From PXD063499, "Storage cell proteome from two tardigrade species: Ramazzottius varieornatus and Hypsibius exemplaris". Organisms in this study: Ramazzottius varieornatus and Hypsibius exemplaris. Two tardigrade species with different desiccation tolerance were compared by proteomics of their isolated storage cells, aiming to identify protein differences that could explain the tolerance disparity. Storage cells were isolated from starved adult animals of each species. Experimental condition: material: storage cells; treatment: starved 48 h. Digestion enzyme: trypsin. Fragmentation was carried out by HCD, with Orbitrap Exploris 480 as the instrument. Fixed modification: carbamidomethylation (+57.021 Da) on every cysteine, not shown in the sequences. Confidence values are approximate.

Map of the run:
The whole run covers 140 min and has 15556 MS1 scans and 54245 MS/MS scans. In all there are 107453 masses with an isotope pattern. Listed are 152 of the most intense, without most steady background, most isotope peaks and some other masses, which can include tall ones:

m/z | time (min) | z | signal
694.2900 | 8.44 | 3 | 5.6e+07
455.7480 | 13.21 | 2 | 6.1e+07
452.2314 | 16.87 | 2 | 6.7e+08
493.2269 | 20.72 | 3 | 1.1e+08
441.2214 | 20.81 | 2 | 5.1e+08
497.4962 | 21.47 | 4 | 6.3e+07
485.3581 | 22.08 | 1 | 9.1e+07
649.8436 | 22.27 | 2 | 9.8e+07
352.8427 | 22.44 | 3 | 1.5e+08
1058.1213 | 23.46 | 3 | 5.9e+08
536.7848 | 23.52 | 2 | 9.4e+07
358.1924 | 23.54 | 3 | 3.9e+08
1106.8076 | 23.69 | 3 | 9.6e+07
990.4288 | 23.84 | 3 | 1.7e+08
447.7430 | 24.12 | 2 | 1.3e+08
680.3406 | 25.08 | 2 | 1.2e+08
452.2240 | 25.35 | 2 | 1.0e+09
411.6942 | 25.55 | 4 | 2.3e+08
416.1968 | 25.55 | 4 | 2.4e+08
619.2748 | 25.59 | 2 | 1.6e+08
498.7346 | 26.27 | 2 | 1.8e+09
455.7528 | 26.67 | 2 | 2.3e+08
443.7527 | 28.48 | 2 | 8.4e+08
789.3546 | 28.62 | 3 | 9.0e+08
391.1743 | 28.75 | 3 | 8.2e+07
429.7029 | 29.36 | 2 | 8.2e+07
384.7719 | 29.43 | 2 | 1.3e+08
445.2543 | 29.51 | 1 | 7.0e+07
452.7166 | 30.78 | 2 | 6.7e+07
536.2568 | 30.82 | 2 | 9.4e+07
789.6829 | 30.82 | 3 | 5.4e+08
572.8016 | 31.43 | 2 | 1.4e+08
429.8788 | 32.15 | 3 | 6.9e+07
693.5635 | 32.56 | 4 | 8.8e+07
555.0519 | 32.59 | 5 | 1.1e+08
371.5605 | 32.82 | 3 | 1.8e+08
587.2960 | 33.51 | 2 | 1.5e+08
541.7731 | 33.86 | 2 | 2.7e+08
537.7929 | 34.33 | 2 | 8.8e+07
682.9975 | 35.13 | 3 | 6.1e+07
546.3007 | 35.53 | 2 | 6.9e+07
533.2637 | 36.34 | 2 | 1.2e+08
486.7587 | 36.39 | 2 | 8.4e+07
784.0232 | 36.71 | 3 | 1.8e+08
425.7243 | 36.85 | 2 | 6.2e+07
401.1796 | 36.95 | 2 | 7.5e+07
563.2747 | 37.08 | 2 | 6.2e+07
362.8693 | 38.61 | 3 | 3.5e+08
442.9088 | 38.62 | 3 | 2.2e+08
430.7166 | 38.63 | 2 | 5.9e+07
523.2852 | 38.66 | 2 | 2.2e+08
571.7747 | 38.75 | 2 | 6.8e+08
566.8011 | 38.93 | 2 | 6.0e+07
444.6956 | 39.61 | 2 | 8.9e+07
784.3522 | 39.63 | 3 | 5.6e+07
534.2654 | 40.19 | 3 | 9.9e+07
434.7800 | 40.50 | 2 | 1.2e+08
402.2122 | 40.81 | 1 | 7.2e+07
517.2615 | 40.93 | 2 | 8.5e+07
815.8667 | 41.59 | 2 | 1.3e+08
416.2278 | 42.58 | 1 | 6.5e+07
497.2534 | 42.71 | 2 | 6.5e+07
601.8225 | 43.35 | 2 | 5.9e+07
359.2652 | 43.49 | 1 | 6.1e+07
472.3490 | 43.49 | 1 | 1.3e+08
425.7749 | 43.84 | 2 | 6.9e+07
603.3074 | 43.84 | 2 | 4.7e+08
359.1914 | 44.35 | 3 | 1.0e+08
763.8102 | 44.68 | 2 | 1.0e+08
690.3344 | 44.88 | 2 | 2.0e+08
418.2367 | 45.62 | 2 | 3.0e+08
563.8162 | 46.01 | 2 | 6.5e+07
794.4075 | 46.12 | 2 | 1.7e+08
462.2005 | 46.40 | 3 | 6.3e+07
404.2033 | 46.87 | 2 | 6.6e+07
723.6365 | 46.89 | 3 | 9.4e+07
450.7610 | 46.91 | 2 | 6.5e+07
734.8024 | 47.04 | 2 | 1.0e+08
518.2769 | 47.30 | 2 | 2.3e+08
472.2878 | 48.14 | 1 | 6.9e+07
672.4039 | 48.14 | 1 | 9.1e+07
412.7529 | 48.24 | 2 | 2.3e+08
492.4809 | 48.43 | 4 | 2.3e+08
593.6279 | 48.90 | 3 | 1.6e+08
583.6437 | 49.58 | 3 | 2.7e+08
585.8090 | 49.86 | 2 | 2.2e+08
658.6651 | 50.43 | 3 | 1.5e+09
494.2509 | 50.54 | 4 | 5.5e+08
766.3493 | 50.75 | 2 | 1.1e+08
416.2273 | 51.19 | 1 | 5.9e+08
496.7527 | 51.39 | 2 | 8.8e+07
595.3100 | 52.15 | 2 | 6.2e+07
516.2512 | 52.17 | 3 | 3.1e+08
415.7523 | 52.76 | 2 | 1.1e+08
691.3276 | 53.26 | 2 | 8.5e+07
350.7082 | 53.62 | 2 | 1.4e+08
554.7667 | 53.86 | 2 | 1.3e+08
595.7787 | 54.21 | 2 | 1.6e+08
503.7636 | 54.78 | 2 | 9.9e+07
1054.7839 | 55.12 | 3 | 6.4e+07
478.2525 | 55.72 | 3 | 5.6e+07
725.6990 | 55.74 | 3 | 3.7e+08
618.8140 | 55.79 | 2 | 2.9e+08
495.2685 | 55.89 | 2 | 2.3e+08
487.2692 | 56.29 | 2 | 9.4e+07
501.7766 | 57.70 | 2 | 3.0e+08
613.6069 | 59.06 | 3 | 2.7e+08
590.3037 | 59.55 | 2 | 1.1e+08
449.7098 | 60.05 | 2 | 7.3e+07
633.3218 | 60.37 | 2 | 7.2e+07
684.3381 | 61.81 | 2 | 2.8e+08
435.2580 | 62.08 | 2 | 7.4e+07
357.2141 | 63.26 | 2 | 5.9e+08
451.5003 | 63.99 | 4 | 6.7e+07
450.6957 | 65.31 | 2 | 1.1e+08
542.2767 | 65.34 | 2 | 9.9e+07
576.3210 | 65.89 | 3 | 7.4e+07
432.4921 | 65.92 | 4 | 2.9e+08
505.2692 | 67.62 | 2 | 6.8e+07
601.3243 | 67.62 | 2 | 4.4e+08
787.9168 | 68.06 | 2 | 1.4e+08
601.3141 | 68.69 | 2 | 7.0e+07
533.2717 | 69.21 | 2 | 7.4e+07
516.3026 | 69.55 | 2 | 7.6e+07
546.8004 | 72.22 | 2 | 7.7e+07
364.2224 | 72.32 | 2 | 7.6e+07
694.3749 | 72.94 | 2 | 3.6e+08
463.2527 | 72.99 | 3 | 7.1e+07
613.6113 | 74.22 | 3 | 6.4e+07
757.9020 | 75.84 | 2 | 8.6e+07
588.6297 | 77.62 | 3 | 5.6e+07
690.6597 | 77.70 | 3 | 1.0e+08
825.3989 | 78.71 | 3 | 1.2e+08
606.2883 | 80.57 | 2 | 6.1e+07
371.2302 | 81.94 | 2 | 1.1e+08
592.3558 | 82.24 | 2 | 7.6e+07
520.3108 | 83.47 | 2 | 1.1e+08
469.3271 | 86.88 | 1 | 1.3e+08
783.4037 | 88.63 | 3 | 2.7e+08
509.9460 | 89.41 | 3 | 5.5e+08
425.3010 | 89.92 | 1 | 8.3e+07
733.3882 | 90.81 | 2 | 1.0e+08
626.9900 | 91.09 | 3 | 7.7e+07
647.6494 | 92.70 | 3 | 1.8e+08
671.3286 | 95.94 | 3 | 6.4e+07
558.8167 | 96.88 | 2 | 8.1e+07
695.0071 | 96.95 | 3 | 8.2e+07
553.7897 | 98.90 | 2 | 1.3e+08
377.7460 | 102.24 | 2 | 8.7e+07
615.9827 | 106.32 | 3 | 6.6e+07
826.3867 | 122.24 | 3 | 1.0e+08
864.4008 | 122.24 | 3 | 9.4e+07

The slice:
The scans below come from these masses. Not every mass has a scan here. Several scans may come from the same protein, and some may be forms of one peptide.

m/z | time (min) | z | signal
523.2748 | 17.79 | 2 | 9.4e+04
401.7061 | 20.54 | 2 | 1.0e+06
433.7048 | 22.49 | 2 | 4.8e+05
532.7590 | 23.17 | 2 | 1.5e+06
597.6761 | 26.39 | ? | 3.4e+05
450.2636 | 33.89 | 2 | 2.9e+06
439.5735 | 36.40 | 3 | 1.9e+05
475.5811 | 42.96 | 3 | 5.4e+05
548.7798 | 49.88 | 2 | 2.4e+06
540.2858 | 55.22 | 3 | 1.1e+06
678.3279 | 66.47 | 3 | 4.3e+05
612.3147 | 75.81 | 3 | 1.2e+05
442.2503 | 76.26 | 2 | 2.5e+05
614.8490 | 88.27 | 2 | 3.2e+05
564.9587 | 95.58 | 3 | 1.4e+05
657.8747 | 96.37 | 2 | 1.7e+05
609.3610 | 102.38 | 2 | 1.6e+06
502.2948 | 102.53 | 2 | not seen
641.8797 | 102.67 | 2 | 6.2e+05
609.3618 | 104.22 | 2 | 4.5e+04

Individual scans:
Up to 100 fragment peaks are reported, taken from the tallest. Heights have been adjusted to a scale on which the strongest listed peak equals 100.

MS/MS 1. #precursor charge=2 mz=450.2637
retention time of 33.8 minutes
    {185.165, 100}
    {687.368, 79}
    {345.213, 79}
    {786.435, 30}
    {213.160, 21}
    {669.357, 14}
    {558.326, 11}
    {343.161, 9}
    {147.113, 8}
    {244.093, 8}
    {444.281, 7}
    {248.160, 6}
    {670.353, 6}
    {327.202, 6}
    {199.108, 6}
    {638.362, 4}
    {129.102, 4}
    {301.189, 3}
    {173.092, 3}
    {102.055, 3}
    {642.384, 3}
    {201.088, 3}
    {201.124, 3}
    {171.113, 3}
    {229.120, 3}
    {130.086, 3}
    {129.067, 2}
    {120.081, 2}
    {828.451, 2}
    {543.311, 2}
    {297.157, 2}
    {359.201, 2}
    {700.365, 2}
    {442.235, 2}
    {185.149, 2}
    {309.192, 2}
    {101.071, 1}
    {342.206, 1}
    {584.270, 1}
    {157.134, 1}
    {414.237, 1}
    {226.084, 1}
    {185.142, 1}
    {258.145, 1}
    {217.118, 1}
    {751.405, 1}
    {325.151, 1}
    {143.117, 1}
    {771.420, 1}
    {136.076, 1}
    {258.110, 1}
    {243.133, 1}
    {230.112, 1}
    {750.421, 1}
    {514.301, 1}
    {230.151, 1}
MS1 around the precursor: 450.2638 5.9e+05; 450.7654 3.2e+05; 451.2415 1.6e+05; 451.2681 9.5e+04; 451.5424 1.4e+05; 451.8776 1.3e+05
Annotation: 147.113 is y1 | 248.160 is y2 | 345.213 is y3 | 444.281 is y4 | 558.326 is y5 | 687.368 is y6 | 786.435 is y7 | 213.160 is b2 | 342.206 is b3 | 129.102 is y1-H2O | 130.086 is y1-NH3 | 230.151 is y2-H2O | 327.202 is y3-H2O | 669.357 is y6-H2O | 185.165 is a2 | 171.113 is PT-CO internal | 199.108 is PT internal | 201.124 is VE-CO internal | 226.084 is EN-H2O internal | 229.120 is VE internal | 244.093 is EN internal | 325.151 is VEN-H2O internal | 343.161 is VEN internal | 102.055 is imm(E)
Potential peptides:
  LVENVPTK: 99%
Protein: UDP-glucuronosyltransferase (RvY_16663-1, A0A1D1VZB5)

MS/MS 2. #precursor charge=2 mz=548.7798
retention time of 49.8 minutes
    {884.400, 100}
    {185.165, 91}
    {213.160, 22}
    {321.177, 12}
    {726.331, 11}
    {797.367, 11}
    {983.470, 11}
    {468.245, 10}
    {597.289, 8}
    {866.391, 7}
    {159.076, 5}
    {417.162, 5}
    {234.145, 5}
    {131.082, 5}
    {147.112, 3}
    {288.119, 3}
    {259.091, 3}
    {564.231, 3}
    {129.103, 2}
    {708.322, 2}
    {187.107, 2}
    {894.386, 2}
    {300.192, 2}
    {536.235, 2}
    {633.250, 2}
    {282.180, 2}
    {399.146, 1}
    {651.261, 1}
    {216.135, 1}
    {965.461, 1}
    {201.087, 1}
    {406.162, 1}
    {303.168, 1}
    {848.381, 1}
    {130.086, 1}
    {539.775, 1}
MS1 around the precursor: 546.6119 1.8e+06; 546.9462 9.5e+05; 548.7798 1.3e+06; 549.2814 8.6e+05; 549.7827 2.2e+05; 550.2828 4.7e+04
Annotation: 147.112 is y1 | 234.145 is y2 | 321.177 is y3 | 468.245 is y4 | 597.289 is y5 | 726.331 is y6 | 797.367 is y7 | 884.400 is y8 | 983.470 is y9 | 213.160 is b2 | 300.192 is b3 | 129.103 is y1-H2O | 130.086 is y1-NH3 | 216.135 is y2-H2O | 303.168 is y3-H2O | 708.322 is y6-H2O | 866.391 is y8-H2O | 965.461 is y9-H2O | 282.180 is b3-H2O | 185.165 is a2 | 539.775 is precursor-H2O^2 | 131.082 is SA-CO internal | 159.076 is SA internal | 187.107 is VS internal | 201.087 is AE internal | 259.091 is EE internal | 288.119 is SAE internal | 406.162 is EEF internal | 417.162 is SAEE internal
Potential peptides:
  LVSAEEFSSK: 99%
Protein: UDP-glucuronosyltransferase (RvY_16663-1, A0A1D1VZB5)

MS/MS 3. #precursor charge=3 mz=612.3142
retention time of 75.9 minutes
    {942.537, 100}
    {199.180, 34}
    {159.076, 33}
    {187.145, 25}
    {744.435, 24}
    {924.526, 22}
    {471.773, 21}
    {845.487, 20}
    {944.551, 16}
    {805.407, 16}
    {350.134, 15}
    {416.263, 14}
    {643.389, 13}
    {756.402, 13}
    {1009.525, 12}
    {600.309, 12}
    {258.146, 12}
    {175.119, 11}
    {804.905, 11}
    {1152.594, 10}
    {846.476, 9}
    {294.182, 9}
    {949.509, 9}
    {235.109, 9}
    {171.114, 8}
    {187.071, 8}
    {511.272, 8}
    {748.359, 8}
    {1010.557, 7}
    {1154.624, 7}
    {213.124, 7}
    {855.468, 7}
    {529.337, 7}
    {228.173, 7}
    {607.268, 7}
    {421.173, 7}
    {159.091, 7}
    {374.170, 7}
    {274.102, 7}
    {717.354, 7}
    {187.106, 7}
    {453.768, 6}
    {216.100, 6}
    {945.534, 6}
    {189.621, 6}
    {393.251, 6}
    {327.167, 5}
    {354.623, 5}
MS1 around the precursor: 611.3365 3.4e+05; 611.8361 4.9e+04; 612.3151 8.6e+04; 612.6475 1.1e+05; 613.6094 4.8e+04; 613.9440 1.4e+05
Annotation: 175.119 is y1 | 416.263 is y3 | 643.389 is y5 | 744.435 is y6 | 845.487 is y7 | 942.537 is y8 | 471.773 is y8^2 | 159.076 is b2 | 258.146 is b3 | 607.268 is b6 | 924.526 is y8-H2O | 327.167 is b4-H2O | 171.114 is AV internal | 187.071 is DA internal | 216.100 is SQ internal | 235.109 is SF internal | 274.102 is DAS internal | 350.134 is SFD internal | 421.173 is SFDA internal
Potential peptides:
  SAVSFDASQPTTNIQIR: 99%
Protein: Uncharacterized protein (RvY_15802-1, A0A1D1VW65)

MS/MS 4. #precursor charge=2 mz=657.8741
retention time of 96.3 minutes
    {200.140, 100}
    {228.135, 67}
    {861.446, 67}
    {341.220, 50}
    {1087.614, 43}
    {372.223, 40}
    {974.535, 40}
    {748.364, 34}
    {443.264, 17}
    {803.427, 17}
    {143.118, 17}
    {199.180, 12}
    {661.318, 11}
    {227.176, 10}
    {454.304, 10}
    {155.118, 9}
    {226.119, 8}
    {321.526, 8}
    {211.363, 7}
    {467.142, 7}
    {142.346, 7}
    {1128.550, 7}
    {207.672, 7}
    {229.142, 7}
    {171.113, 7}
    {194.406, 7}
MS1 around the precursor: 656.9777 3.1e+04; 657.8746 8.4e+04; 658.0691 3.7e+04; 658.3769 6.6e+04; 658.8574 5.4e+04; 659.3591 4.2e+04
Annotation: 372.223 is y3 | 443.264 is y4 | 748.364 is y6 | 861.446 is y7 | 974.535 is y8 | 1087.614 is y9 | 228.135 is b2 | 341.220 is b3 | 454.304 is b4 | 200.140 is a2 | 199.180 is IL-CO internal | 226.119 is PQ internal | 227.176 is IL internal
Potential peptides:
  NILILSW[Dioxidation]APQK: 90%
Protein: UDP-glucuronosyltransferase (RvY_16663-1, A0A1D1VZB5)

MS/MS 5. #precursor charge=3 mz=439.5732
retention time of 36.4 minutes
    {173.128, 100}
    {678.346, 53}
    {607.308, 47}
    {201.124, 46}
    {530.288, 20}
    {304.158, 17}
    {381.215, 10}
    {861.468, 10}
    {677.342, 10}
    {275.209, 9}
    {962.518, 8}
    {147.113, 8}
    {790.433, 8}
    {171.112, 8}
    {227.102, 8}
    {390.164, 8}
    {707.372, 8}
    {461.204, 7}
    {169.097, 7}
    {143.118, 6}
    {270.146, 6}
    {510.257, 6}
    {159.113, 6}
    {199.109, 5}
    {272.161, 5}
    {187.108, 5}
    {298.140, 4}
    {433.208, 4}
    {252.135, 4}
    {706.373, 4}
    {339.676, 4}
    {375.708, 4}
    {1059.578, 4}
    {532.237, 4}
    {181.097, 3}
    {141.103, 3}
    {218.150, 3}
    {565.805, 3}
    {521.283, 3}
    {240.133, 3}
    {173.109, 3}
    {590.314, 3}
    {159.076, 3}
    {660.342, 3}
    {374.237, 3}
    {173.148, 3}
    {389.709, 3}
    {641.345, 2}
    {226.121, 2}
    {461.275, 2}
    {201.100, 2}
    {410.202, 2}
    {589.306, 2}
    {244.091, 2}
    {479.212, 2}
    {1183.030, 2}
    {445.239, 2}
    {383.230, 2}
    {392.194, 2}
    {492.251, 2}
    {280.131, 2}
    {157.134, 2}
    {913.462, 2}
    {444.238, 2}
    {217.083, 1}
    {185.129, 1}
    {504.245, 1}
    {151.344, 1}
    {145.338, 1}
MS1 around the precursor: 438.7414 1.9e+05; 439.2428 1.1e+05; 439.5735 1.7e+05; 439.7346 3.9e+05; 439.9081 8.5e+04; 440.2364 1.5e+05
Annotation: 147.113 is y1 | 275.209 is y2 | 461.275 is y4 | 590.314 is y5 | 677.342 is y6 | 790.433 is y7 | 861.468 is y8 | 962.518 is y9 | 1059.578 is y10 | 530.288 is y10^2 | 565.805 is y11^2 | 187.108 is b2 | 444.238 is y4-NH3 | 521.283 is y10-H2O^2 | 169.097 is b2-H2O | 240.133 is b3-H2O | 159.113 is a2 | 252.135 is APT-H2O internal | 270.146 is APT internal | 272.161 is ALS internal | 383.230 is PTAL internal
Potential peptides:
  VSAPTALSEADKK: 99%
Protein: Uncharacterized protein (RvY_15802-1, A0A1D1VW65)

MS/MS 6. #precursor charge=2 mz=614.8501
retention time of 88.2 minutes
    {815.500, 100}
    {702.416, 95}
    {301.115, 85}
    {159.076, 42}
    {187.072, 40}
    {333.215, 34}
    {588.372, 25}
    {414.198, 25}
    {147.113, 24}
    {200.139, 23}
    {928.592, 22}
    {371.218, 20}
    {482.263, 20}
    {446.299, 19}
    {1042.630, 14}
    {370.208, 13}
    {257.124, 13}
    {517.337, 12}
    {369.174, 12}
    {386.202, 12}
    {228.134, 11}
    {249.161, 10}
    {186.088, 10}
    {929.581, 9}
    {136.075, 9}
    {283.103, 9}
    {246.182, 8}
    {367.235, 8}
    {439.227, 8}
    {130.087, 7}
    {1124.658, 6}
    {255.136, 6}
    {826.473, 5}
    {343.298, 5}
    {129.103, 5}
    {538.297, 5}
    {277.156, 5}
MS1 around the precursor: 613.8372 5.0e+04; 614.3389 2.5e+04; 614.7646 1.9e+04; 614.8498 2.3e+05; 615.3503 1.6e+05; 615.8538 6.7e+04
Annotation: 147.113 is y1 | 246.182 is y2 | 333.215 is y3 | 446.299 is y4 | 517.337 is y5 | 588.372 is y6 | 702.416 is y7 | 815.500 is y8 | 928.592 is y9 | 1042.630 is y10 | 187.072 is b2 | 301.115 is b3 | 414.198 is b4 | 129.103 is y1-H2O | 130.087 is y1-NH3 | 283.103 is b3-H2O | 159.076 is a2 | 386.202 is a4 | 186.088 is AN internal | 200.139 is NL-CO internal | 228.134 is NL internal | 257.124 is NAA internal | 370.208 is LNAA internal
Potential peptides:
  DANLLNAAISVK: 99%
Protein: Uncharacterized protein (RvY_15802-1, A0A1D1VW65)

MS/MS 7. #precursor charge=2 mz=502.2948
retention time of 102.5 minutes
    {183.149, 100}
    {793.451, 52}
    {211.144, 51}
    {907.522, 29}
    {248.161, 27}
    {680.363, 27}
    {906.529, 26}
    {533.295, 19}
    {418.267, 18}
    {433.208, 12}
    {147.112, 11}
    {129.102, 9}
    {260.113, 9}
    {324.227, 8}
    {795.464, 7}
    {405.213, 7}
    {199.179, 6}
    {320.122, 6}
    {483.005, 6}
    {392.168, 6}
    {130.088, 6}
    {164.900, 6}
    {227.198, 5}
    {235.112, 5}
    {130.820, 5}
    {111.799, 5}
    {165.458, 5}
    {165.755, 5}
Annotation: 147.112 is y1 | 248.161 is y2 | 418.267 is y4 | 533.295 is y5 | 680.363 is y6 | 793.451 is y7 | 906.529 is y8 | 211.144 is b2 | 324.227 is b3 | 129.102 is y1-H2O | 130.088 is y1-NH3 | 183.149 is a2 | 320.122 is FDG internal | 433.208 is IFDG internal
Potential peptides:
  PLIFDGITK: 99%
Protein: UDP-glucuronosyltransferase (RvY_16663-1, A0A1D1VZB5)

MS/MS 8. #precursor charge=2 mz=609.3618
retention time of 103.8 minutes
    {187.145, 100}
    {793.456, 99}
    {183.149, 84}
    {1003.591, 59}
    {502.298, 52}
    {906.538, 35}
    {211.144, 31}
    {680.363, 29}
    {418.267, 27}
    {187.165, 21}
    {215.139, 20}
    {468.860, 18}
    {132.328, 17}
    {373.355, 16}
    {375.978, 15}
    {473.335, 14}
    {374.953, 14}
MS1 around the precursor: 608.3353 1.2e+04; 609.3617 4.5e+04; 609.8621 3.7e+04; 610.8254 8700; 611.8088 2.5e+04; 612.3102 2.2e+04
Relative to scan 7, this peptide measures about 214.13 Da heavier. Shared peaks include that scan's y4, y6, y7 and y8.
Annotation: 418.267 is y4 | 680.363 is y6 | 793.456 is y7 | 906.538 is y8 | 1003.591 is y9 | 502.298 is y9^2 | 215.139 is b2 | 187.145 is a2 | 183.149 is LP-CO internal | 211.144 is LP internal
Potential peptides:
  TLPLIFDGITK: 99%
Protein: UDP-glucuronosyltransferase (RvY_16663-1, A0A1D1VZB5)

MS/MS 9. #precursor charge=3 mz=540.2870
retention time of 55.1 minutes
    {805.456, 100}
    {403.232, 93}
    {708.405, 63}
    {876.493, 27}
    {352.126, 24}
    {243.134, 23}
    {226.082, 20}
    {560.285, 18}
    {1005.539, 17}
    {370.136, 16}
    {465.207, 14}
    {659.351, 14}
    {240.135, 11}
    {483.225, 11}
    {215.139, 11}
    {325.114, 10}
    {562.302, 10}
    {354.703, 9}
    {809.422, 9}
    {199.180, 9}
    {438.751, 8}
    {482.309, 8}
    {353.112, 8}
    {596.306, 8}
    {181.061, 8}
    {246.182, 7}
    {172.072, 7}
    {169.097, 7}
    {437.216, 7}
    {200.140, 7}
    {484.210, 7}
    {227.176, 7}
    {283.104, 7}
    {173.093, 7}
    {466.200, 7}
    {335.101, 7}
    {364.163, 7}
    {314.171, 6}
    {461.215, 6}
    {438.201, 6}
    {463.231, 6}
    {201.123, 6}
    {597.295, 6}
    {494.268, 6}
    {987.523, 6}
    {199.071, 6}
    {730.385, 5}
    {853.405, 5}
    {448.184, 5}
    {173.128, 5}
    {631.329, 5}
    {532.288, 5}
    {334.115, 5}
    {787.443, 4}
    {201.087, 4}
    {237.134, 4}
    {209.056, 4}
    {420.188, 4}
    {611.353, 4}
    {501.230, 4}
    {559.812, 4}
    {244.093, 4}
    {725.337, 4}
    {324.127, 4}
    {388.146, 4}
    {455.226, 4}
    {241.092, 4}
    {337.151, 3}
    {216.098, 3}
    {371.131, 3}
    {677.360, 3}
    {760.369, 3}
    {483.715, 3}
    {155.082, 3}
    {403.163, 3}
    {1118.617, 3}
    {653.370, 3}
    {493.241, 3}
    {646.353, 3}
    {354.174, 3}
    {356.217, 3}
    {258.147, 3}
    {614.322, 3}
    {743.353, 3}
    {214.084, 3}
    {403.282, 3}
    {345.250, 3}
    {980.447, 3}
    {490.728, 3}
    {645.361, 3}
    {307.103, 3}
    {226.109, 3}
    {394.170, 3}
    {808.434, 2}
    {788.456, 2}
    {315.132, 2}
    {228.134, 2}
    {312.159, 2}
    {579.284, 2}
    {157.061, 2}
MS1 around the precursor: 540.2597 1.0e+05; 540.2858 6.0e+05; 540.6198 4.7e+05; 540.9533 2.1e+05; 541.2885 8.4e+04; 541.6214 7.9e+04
Annotation: 246.182 is y2 | 345.250 is y3 | 173.128 is y3^2 | 482.309 is y4 | 611.353 is y5 | 708.405 is y6 | 354.703 is y6^2 | 805.456 is y7 | 403.232 is y7^2 | 876.493 is y8 | 438.751 is y8^2 | 1005.539 is y9 | 1118.617 is y10 | 559.812 is y10^2 | 244.093 is b2 | 388.146 is b4 | 501.230 is b5 | 614.322 is b6 | 743.353 is b7 | 787.443 is y7-H2O | 987.523 is y9-H2O | 494.268 is y9-H2O^2 | 226.082 is b2-H2O | 283.104 is b3-H2O | 370.136 is b4-H2O | 483.225 is b5-H2O | 484.210 is b5-NH3 | 596.306 is b6-H2O | 597.295 is b6-NH3 | 725.337 is b7-H2O | 216.098 is a2 | 169.097 is AP internal | 172.072 is NG internal | 173.093 is EA-CO internal | 199.180 is LL-CO internal | 201.087 is EA internal | 201.123 is SL internal | 215.139 is LE-CO internal | 227.176 is LL internal | 237.134 is HV internal | 240.135 is GSL-H2O internal | 243.134 is LE internal | 258.147 is GSL internal | 314.171 is LEA internal | 356.217 is LLE internal | 364.163 is PEH internal | 461.215 is PPEH internal | 463.231 is PEHV internal | 560.285 is PPEHV internal | 562.302 is PEHVV internal | 659.351 is PPEHVV internal
Potential peptides:
  ENGSLLEAPPEHVVK: 99%
Protein: UDP-glucuronosyltransferase (RvY_16663-1, A0A1D1VZB5)

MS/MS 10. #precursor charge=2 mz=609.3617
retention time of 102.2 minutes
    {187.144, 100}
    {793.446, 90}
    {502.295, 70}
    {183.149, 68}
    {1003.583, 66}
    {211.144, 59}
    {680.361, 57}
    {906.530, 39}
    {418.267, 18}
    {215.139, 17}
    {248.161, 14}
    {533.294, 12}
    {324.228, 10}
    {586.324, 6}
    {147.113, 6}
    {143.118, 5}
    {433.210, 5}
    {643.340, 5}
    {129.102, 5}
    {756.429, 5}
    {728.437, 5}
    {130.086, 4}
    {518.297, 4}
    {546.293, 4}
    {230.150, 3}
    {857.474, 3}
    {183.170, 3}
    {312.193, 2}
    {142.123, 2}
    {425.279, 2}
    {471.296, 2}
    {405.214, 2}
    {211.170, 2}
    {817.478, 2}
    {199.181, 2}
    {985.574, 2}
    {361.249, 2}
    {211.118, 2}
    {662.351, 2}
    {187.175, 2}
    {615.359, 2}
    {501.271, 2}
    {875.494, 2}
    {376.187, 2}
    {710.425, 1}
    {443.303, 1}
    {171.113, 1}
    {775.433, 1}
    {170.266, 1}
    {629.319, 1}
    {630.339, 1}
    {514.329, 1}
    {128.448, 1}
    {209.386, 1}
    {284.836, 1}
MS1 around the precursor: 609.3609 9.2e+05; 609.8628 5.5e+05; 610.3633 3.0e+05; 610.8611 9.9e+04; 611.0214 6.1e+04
The same precursor as scan 8, but 2 min earlier. Recurring here: that scan's b2, y4, y6, y7, y8, y9 and y9^2.
Annotation: 147.113 is y1 | 248.161 is y2 | 361.249 is y3 | 418.267 is y4 | 533.294 is y5 | 680.361 is y6 | 793.446 is y7 | 906.530 is y8 | 1003.583 is y9 | 502.295 is y9^2 | 215.139 is b2 | 312.193 is b3 | 425.279 is b4 | 857.474 is b8 | 129.102 is y1-H2O | 130.086 is y1-NH3 | 230.150 is y2-H2O | 662.351 is y6-H2O | 775.433 is y7-H2O | 985.574 is y9-H2O | 187.144 is a2 | 143.118 is GI-CO internal | 171.113 is GI internal | 183.149 is LP-CO internal | 211.144 is LP internal | 324.228 is LPL internal | 376.187 is IFD internal | 433.210 is IFDG internal | 471.296 is PLIF internal | 586.324 is PLIFD internal
Potential peptides:
  TLPLIFDGITK: 99%
Protein: UDP-glucuronosyltransferase (RvY_16663-1, A0A1D1VZB5)

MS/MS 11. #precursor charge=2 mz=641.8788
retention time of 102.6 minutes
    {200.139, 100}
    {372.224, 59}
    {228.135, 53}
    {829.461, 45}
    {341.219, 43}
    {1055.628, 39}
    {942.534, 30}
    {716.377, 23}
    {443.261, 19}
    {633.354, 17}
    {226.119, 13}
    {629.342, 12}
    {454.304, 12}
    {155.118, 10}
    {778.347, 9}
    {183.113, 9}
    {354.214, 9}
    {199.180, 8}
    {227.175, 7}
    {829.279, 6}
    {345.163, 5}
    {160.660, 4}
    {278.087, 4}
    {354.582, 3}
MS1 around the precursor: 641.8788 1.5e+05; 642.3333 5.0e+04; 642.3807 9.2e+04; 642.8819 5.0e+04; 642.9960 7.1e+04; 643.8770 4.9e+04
Compared with scan 4, the neutral mass is about 31.99 Da lighter. Recurring here: that scan's b2, b3, b4, y3 and y4. Moved by the same mass: scan 4's y6 to 716.377, y7 to 829.461, y8 to 942.534, y9 to 1055.628.
Annotation: 372.224 is y3 | 443.261 is y4 | 629.342 is y5 | 716.377 is y6 | 829.461 is y7 | 942.534 is y8 | 1055.628 is y9 | 228.135 is b2 | 341.219 is b3 | 454.304 is b4 | 354.214 is y3-H2O | 200.139 is a2 | 199.180 is IL-CO internal | 226.119 is PQ internal | 227.175 is IL internal
Potential peptides:
  NILILSWAPQK: 99%
Protein: UDP-glucuronosyltransferase (RvY_16663-1, A0A1D1VZB5)

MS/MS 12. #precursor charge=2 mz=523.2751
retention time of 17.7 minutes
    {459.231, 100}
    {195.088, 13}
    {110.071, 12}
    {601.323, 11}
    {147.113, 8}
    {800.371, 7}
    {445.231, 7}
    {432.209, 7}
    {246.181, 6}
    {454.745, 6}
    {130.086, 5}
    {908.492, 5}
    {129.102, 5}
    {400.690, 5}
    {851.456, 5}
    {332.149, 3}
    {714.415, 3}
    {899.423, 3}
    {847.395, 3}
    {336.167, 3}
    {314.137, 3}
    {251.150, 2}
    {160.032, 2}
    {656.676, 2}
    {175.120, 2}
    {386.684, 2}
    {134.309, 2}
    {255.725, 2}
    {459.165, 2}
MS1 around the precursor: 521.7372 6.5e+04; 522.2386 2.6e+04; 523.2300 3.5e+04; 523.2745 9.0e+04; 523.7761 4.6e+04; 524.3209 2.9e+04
Annotation: 147.113 is y1 | 246.181 is y2 | 601.323 is y5 | 714.415 is y6 | 851.456 is y7 | 908.492 is y8 | 454.745 is y8^2 | 195.088 is b2 | 332.149 is b3 | 445.231 is b4 | 336.167 is b6^2 | 800.371 is b7 | 400.690 is b7^2 | 129.102 is y1-H2O | 130.086 is y1-NH3 | 314.137 is b3-H2O | 251.150 is HL internal | 110.071 is imm(H)
Potential peptides:
  HGHLPEEVK: 99%
Protein: UDP-glucuronosyltransferase (RvY_16663-1, A0A1D1VZB5)

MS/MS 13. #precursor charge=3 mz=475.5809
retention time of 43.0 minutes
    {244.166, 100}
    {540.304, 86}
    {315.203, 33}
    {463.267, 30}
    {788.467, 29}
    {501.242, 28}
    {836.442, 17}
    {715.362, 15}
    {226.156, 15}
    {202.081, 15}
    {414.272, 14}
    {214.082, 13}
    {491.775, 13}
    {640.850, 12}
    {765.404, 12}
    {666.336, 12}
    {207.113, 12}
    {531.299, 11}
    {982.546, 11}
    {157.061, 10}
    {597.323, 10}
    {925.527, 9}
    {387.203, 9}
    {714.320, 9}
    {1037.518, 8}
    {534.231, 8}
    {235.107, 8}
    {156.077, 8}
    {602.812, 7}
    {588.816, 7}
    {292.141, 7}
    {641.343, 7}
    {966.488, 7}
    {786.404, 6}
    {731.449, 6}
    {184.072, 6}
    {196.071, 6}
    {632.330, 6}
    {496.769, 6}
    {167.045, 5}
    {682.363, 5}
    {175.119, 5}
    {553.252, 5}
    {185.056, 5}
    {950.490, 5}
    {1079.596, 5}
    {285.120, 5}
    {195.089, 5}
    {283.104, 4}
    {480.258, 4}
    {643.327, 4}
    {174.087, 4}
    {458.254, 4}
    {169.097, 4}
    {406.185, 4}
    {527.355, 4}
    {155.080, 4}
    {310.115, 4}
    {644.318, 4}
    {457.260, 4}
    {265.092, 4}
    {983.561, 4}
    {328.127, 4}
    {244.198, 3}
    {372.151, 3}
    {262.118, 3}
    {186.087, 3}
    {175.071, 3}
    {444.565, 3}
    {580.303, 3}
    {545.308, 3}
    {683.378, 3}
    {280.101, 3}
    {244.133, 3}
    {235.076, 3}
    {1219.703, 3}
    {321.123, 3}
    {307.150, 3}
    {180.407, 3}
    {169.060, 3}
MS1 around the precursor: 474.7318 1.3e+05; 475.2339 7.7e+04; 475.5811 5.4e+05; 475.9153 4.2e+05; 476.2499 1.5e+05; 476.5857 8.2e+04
Annotation: 244.166 is y2 | 315.203 is y3 | 414.272 is y4 | 527.355 is y5 | 731.449 is y7 | 788.467 is y8 | 925.527 is y9 | 463.267 is y9^2 | 982.546 is y10 | 491.775 is y10^2 | 1079.596 is y11 | 540.304 is y11^2 | 597.323 is y12^2 | 226.156 is y2-H2O | 588.816 is y12-NH3^2 | 632.330 is y13-NH3^2 | 214.082 is b3-H2O | 328.127 is b4-H2O | 155.080 is PG internal | 157.061 is SS-H2O internal | 169.097 is AP internal | 174.087 is SN-CO internal | 175.071 is SS internal | 184.072 is SN-H2O internal | 195.089 is GH internal | 202.081 is SN internal | 262.118 is GGF internal | 292.141 is PGH internal | 406.185 is NPGH internal | 553.252 is PGHGGF internal
Potential peptides:
  GSSNPGHGGFLVAPK: 99%
Protein: UDP-glucuronosyltransferase (RvY_16663-1, A0A1D1VZB5)

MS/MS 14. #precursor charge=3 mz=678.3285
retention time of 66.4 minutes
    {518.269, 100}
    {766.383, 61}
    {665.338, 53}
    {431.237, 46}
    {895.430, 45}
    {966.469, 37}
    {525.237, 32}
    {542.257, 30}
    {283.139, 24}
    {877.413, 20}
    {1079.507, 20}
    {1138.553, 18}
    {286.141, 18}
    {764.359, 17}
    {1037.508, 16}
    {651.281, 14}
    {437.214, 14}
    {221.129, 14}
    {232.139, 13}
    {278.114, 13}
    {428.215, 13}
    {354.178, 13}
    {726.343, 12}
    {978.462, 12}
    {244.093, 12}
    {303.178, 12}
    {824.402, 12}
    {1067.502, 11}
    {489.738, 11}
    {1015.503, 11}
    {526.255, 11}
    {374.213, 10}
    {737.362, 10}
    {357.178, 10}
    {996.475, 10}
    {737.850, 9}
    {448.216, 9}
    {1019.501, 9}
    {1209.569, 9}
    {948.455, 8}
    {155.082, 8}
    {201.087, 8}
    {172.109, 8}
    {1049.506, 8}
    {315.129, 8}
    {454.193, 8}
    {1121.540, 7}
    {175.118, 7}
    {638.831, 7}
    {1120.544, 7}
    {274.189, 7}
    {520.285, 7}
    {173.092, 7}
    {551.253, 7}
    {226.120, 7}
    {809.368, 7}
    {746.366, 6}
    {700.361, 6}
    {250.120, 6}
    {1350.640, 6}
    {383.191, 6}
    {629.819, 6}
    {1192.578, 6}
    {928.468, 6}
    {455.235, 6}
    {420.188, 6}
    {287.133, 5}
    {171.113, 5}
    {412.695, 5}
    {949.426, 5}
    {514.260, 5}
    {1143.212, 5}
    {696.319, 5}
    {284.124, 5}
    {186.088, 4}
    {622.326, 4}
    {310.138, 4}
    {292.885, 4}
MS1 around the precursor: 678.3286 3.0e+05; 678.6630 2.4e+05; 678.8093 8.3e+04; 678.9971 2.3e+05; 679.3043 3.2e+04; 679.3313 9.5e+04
Annotation: 175.118 is y1 | 232.139 is y2 | 303.178 is y3 | 374.213 is y4 | 431.237 is y5 | 518.269 is y6 | 665.338 is y7 | 766.383 is y8 | 448.216 is y9^2 | 966.469 is y10 | 1037.508 is y11 | 1209.569 is y13 | 746.366 is y16^2 | 171.113 is b2 | 286.141 is b3 | 357.178 is b4 | 428.215 is b5 | 542.257 is b6 | 696.319 is b8 | 824.402 is b9 | 895.430 is b10 | 996.475 is b11 | 1067.502 is b12 | 1138.553 is b13 | 948.455 is y10-H2O | 949.426 is y10-NH3 | 1019.501 is y11-H2O | 1192.578 is y13-NH3 | 737.362 is y16-H2O^2 | 737.850 is y16-NH3^2 | 525.237 is b6-NH3 | 877.413 is b10-H2O | 978.462 is b11-H2O | 1049.506 is b12-H2O | 1120.544 is b13-H2O | 1121.540 is b13-NH3 | 1350.640 is b15-H2O | 514.260 is a6 | 155.082 is PG internal | 173.092 is AT internal | 186.088 is AN internal | 201.087 is AE internal | 244.093 is GDA internal | 283.139 is ANP internal | 287.133 is SGAA internal | 315.129 is GDAA internal | 354.178 is AANP internal
Potential peptides:
  LGDAANPGQATAAETFSGAAGR: 99%
Protein: Uncharacterized protein (RvY_15802-1, A0A1D1VW65)

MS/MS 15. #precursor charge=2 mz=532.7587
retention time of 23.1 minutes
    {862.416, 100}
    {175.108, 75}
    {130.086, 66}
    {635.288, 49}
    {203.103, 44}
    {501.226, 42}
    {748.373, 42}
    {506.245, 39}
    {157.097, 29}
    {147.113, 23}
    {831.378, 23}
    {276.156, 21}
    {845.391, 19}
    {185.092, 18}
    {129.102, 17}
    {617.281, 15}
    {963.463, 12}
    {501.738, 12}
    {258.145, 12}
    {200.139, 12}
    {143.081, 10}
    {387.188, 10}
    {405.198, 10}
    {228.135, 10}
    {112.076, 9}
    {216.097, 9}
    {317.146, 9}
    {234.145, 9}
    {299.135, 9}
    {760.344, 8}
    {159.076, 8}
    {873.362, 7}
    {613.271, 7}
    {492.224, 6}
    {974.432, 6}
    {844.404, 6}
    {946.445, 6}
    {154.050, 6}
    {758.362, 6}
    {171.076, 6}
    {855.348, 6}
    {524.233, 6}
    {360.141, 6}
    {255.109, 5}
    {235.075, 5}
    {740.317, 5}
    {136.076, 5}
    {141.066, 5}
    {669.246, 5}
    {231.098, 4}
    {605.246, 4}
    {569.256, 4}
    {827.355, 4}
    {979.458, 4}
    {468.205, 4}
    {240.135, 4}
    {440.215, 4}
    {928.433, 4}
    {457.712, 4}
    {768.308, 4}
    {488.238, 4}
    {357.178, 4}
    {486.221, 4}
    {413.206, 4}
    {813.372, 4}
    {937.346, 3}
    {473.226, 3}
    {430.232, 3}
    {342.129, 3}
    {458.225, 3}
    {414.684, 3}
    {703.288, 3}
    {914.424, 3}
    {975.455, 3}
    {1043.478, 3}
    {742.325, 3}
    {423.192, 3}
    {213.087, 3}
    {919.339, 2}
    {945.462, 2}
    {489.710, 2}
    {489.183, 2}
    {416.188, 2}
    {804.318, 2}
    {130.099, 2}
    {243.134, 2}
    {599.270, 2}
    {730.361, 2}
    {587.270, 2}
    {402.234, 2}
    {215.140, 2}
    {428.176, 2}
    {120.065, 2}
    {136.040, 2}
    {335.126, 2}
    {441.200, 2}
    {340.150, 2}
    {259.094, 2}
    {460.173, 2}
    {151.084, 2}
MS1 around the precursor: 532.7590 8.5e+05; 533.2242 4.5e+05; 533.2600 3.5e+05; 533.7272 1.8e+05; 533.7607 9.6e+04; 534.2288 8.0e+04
Annotation: 147.113 is y1 | 276.156 is y2 | 405.198 is y3 | 506.245 is y4 | 635.288 is y5 | 748.373 is y6 | 862.416 is y7 | 963.463 is y8 | 203.103 is b2 | 317.146 is b3 | 430.232 is b4 | 129.102 is y1-H2O | 130.086 is y1-NH3 | 258.145 is y2-H2O | 387.188 is y3-H2O | 488.238 is y4-H2O | 617.281 is y5-H2O | 730.361 is y6-H2O | 844.404 is y7-H2O | 845.391 is y7-NH3 | 945.462 is y8-H2O | 946.445 is y8-NH3 | 473.226 is y8-H2O^2 | 185.092 is b2-H2O | 299.135 is b3-H2O | 413.206 is b4-NH3 | 175.108 is a2 | 402.234 is a4 | 200.139 is NL-CO internal | 213.087 is ET-H2O internal | 215.140 is LE-CO internal | 216.097 is TN internal | 228.135 is NL internal | 231.098 is ET internal | 243.134 is LE internal | 259.094 is EE internal | 342.129 is ETE-H2O internal | 357.178 is NLE internal | 360.141 is ETE internal | 458.225 is TNLE internal | 489.183 is ETEE internal
Potential peptides:
  TTNLETEEK: 99%
Protein: UDP-glucuronosyltransferase (RvY_16663-1, A0A1D1VZB5)

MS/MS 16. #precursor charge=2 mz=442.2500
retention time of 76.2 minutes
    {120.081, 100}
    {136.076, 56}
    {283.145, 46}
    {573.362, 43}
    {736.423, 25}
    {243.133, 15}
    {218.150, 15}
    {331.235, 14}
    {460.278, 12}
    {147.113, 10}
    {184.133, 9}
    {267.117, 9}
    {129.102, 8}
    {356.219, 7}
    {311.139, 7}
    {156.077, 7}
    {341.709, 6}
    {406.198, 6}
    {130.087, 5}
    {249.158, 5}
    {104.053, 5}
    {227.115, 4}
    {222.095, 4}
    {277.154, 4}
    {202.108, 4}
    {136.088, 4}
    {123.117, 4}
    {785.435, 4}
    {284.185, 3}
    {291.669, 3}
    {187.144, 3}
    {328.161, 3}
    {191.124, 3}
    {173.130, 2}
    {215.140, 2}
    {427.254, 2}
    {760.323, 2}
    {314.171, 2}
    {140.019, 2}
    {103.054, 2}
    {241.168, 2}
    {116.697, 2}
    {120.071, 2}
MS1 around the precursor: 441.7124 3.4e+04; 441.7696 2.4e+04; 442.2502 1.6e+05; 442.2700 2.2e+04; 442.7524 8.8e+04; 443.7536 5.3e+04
Annotation: 147.113 is y1 | 218.150 is y2 | 331.235 is y3 | 460.278 is y4 | 573.362 is y5 | 736.423 is y6 | 311.139 is b2 | 129.102 is y1-H2O | 130.087 is y1-NH3 | 283.145 is a2 | 215.140 is LE-CO internal | 243.133 is LE internal | 249.158 is YL-CO internal | 277.154 is YL internal | 314.171 is ELA internal | 356.219 is LEL internal | 406.198 is YLE internal | 427.254 is LELA internal | 120.081 is imm(F) | 136.076 is imm(Y)
Potential peptides:
  FYLELAK: 98%
Protein: Uncharacterized protein (RvY_15802-1, A0A1D1VW65)

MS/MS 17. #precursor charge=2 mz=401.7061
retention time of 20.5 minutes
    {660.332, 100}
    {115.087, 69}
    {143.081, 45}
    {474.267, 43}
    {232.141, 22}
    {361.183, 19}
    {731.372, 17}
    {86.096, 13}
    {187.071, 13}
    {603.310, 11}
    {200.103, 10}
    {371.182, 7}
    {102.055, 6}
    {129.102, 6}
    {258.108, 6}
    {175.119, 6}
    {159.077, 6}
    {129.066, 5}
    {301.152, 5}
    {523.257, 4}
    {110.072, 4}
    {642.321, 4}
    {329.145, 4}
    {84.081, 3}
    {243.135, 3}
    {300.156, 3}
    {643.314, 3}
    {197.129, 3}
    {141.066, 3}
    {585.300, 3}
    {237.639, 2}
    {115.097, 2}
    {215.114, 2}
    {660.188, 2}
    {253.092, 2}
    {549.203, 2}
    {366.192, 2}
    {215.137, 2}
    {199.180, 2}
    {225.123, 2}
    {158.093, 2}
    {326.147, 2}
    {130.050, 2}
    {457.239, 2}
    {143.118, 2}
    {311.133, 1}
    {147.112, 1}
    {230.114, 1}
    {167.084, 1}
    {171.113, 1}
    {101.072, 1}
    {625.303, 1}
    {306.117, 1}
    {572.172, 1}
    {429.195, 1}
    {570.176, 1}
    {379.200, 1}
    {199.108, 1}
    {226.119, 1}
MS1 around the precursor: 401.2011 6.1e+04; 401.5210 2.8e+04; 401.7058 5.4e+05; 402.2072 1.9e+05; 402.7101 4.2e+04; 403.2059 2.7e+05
Annotation: 175.119 is y1 | 232.141 is y2 | 361.183 is y3 | 474.267 is y4 | 237.639 is y4^2 | 603.310 is y5 | 660.332 is y6 | 731.372 is y7 | 366.192 is y7^2 | 143.081 is b2 | 200.103 is b3 | 329.145 is b4 | 158.093 is y1-NH3 | 215.114 is y2-NH3 | 457.239 is y4-NH3 | 585.300 is y5-H2O | 642.321 is y6-H2O | 311.133 is b4-H2O | 115.087 is a2 | 301.152 is a4 | 101.072 is AG-CO internal | 129.066 is AG internal | 159.077 is GE-CO internal | 187.071 is GE internal | 215.137 is EL-CO internal | 225.123 is EL-H2O internal | 243.135 is EL internal | 258.108 is AGE internal | 300.156 is GEL internal | 429.195 is GELE internal | 86.096 is imm(L/I) | 102.055 is imm(E)
Potential peptides:
  AAGELEGR: 99%
Protein: UDP-glucuronosyltransferase (RvY_16663-1, A0A1D1VZB5)

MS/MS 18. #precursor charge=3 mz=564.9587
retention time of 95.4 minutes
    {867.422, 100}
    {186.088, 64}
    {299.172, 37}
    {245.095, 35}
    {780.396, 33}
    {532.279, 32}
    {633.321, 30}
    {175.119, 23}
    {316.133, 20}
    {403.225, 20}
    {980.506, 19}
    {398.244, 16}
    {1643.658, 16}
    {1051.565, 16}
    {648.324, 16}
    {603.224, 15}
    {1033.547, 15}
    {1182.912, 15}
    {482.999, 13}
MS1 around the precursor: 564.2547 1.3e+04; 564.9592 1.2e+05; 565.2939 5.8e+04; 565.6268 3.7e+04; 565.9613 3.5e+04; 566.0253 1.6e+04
Annotation: 175.119 is y1 | 532.279 is y4 | 633.321 is y5 | 780.396 is y6 | 867.422 is y7 | 980.506 is y8 | 648.324 is y11^2 | 186.088 is b2 | 299.172 is b3 | 398.244 is b4 | 245.095 is PM[Oxidation] internal | 316.133 is PM[Oxidation]A internal
Potential peptides:
  ANIVPM[Oxidation]ALSFTEEVR: 99%
Protein: UDP-glucuronosyltransferase (RvY_16663-1, A0A1D1VZB5)

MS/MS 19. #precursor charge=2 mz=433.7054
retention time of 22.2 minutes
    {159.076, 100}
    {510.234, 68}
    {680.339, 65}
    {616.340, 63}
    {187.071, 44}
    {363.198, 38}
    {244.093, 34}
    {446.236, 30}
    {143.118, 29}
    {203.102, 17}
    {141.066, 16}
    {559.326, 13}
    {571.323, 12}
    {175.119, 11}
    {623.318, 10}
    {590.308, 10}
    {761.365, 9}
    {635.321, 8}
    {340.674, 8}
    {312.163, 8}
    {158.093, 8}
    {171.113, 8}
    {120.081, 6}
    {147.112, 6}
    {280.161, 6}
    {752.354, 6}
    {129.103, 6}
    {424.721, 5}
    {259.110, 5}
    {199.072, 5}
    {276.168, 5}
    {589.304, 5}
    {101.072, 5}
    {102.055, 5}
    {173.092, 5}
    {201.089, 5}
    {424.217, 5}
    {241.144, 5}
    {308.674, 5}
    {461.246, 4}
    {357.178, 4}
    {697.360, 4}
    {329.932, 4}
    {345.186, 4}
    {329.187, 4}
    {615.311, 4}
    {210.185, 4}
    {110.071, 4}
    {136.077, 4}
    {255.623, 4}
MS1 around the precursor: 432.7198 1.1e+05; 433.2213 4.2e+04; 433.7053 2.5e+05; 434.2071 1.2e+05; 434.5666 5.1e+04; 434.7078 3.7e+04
Annotation: 175.119 is y1 | 276.168 is y2 | 363.198 is y3 | 510.234 is y4 | 255.623 is y4^2 | 623.318 is y5 | 312.163 is y5^2 | 680.339 is y6 | 340.674 is y6^2 | 187.071 is b2 | 244.093 is b3 | 357.178 is b4 | 158.093 is y1-NH3 | 345.186 is y3-H2O | 446.236 is y4-CH4SO | 616.340 is y6-CH4SO | 308.674 is y6-CH4SO^2 | 159.076 is a2 | 143.118 is GL-CO internal | 171.113 is GL internal
Potential peptides:
  DAGLM[Oxidation]STR: 99%
Protein: UDP-glucuronosyltransferase (RvY_16663-1, A0A1D1VZB5)

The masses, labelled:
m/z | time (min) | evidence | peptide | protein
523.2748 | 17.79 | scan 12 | HGHLPEEVK | UDP-glucuronosyltransferase (A0A1D1VZB5)
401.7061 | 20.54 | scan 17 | AAGELEGR | UDP-glucuronosyltransferase (A0A1D1VZB5)
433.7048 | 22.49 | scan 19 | DAGLM[Oxidation]STR | UDP-glucuronosyltransferase (A0A1D1VZB5)
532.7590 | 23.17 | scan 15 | TTNLETEEK | UDP-glucuronosyltransferase (A0A1D1VZB5)
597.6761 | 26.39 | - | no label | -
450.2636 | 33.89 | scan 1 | LVENVPTK | UDP-glucuronosyltransferase (A0A1D1VZB5)
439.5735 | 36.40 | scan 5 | VSAPTALSEADKK | Uncharacterized protein (A0A1D1VW65)
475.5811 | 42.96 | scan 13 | GSSNPGHGGFLVAPK | UDP-glucuronosyltransferase (A0A1D1VZB5)
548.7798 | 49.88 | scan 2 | LVSAEEFSSK | UDP-glucuronosyltransferase (A0A1D1VZB5)
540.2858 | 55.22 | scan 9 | ENGSLLEAPPEHVVK | UDP-glucuronosyltransferase (A0A1D1VZB5)
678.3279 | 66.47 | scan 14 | LGDAANPGQATAAETFSGAAGR | Uncharacterized protein (A0A1D1VW65)
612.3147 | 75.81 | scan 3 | SAVSFDASQPTTNIQIR | Uncharacterized protein (A0A1D1VW65)
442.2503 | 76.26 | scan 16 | FYLELAK | Uncharacterized protein (A0A1D1VW65)
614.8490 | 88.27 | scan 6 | DANLLNAAISVK | Uncharacterized protein (A0A1D1VW65)
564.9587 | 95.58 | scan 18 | ANIVPM[Oxidation]ALSFTEEVR | UDP-glucuronosyltransferase (A0A1D1VZB5)
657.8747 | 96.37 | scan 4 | NILILSW[Dioxidation]APQK | UDP-glucuronosyltransferase (A0A1D1VZB5)
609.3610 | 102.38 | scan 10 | TLPLIFDGITK | UDP-glucuronosyltransferase (A0A1D1VZB5)
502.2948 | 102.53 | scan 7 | PLIFDGITK | UDP-glucuronosyltransferase (A0A1D1VZB5)
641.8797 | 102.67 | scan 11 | NILILSWAPQK | UDP-glucuronosyltransferase (A0A1D1VZB5)
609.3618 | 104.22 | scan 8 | TLPLIFDGITK | UDP-glucuronosyltransferase (A0A1D1VZB5)

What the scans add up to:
- Scans 1, 2, 4, 7, 8, 9, 10, 11, 12, 13, 15, 17, 18 and 19: 12 peptides of UDP-glucuronosyltransferase (RvY_16663-1, A0A1D1VZB5). These scans cover residues 43-50, 87-105, 151-165, 173-202, 259-267, 319-327, 343-353 and 410-427 of its 469 residues.
- Scans 3, 5, 6, 14 and 16: 5 peptides of Uncharacterized protein (RvY_15802-1, A0A1D1VW65). These scans cover residues 28-34, 199-220, 326-338, 346-362 and 418-429 of its 429 residues.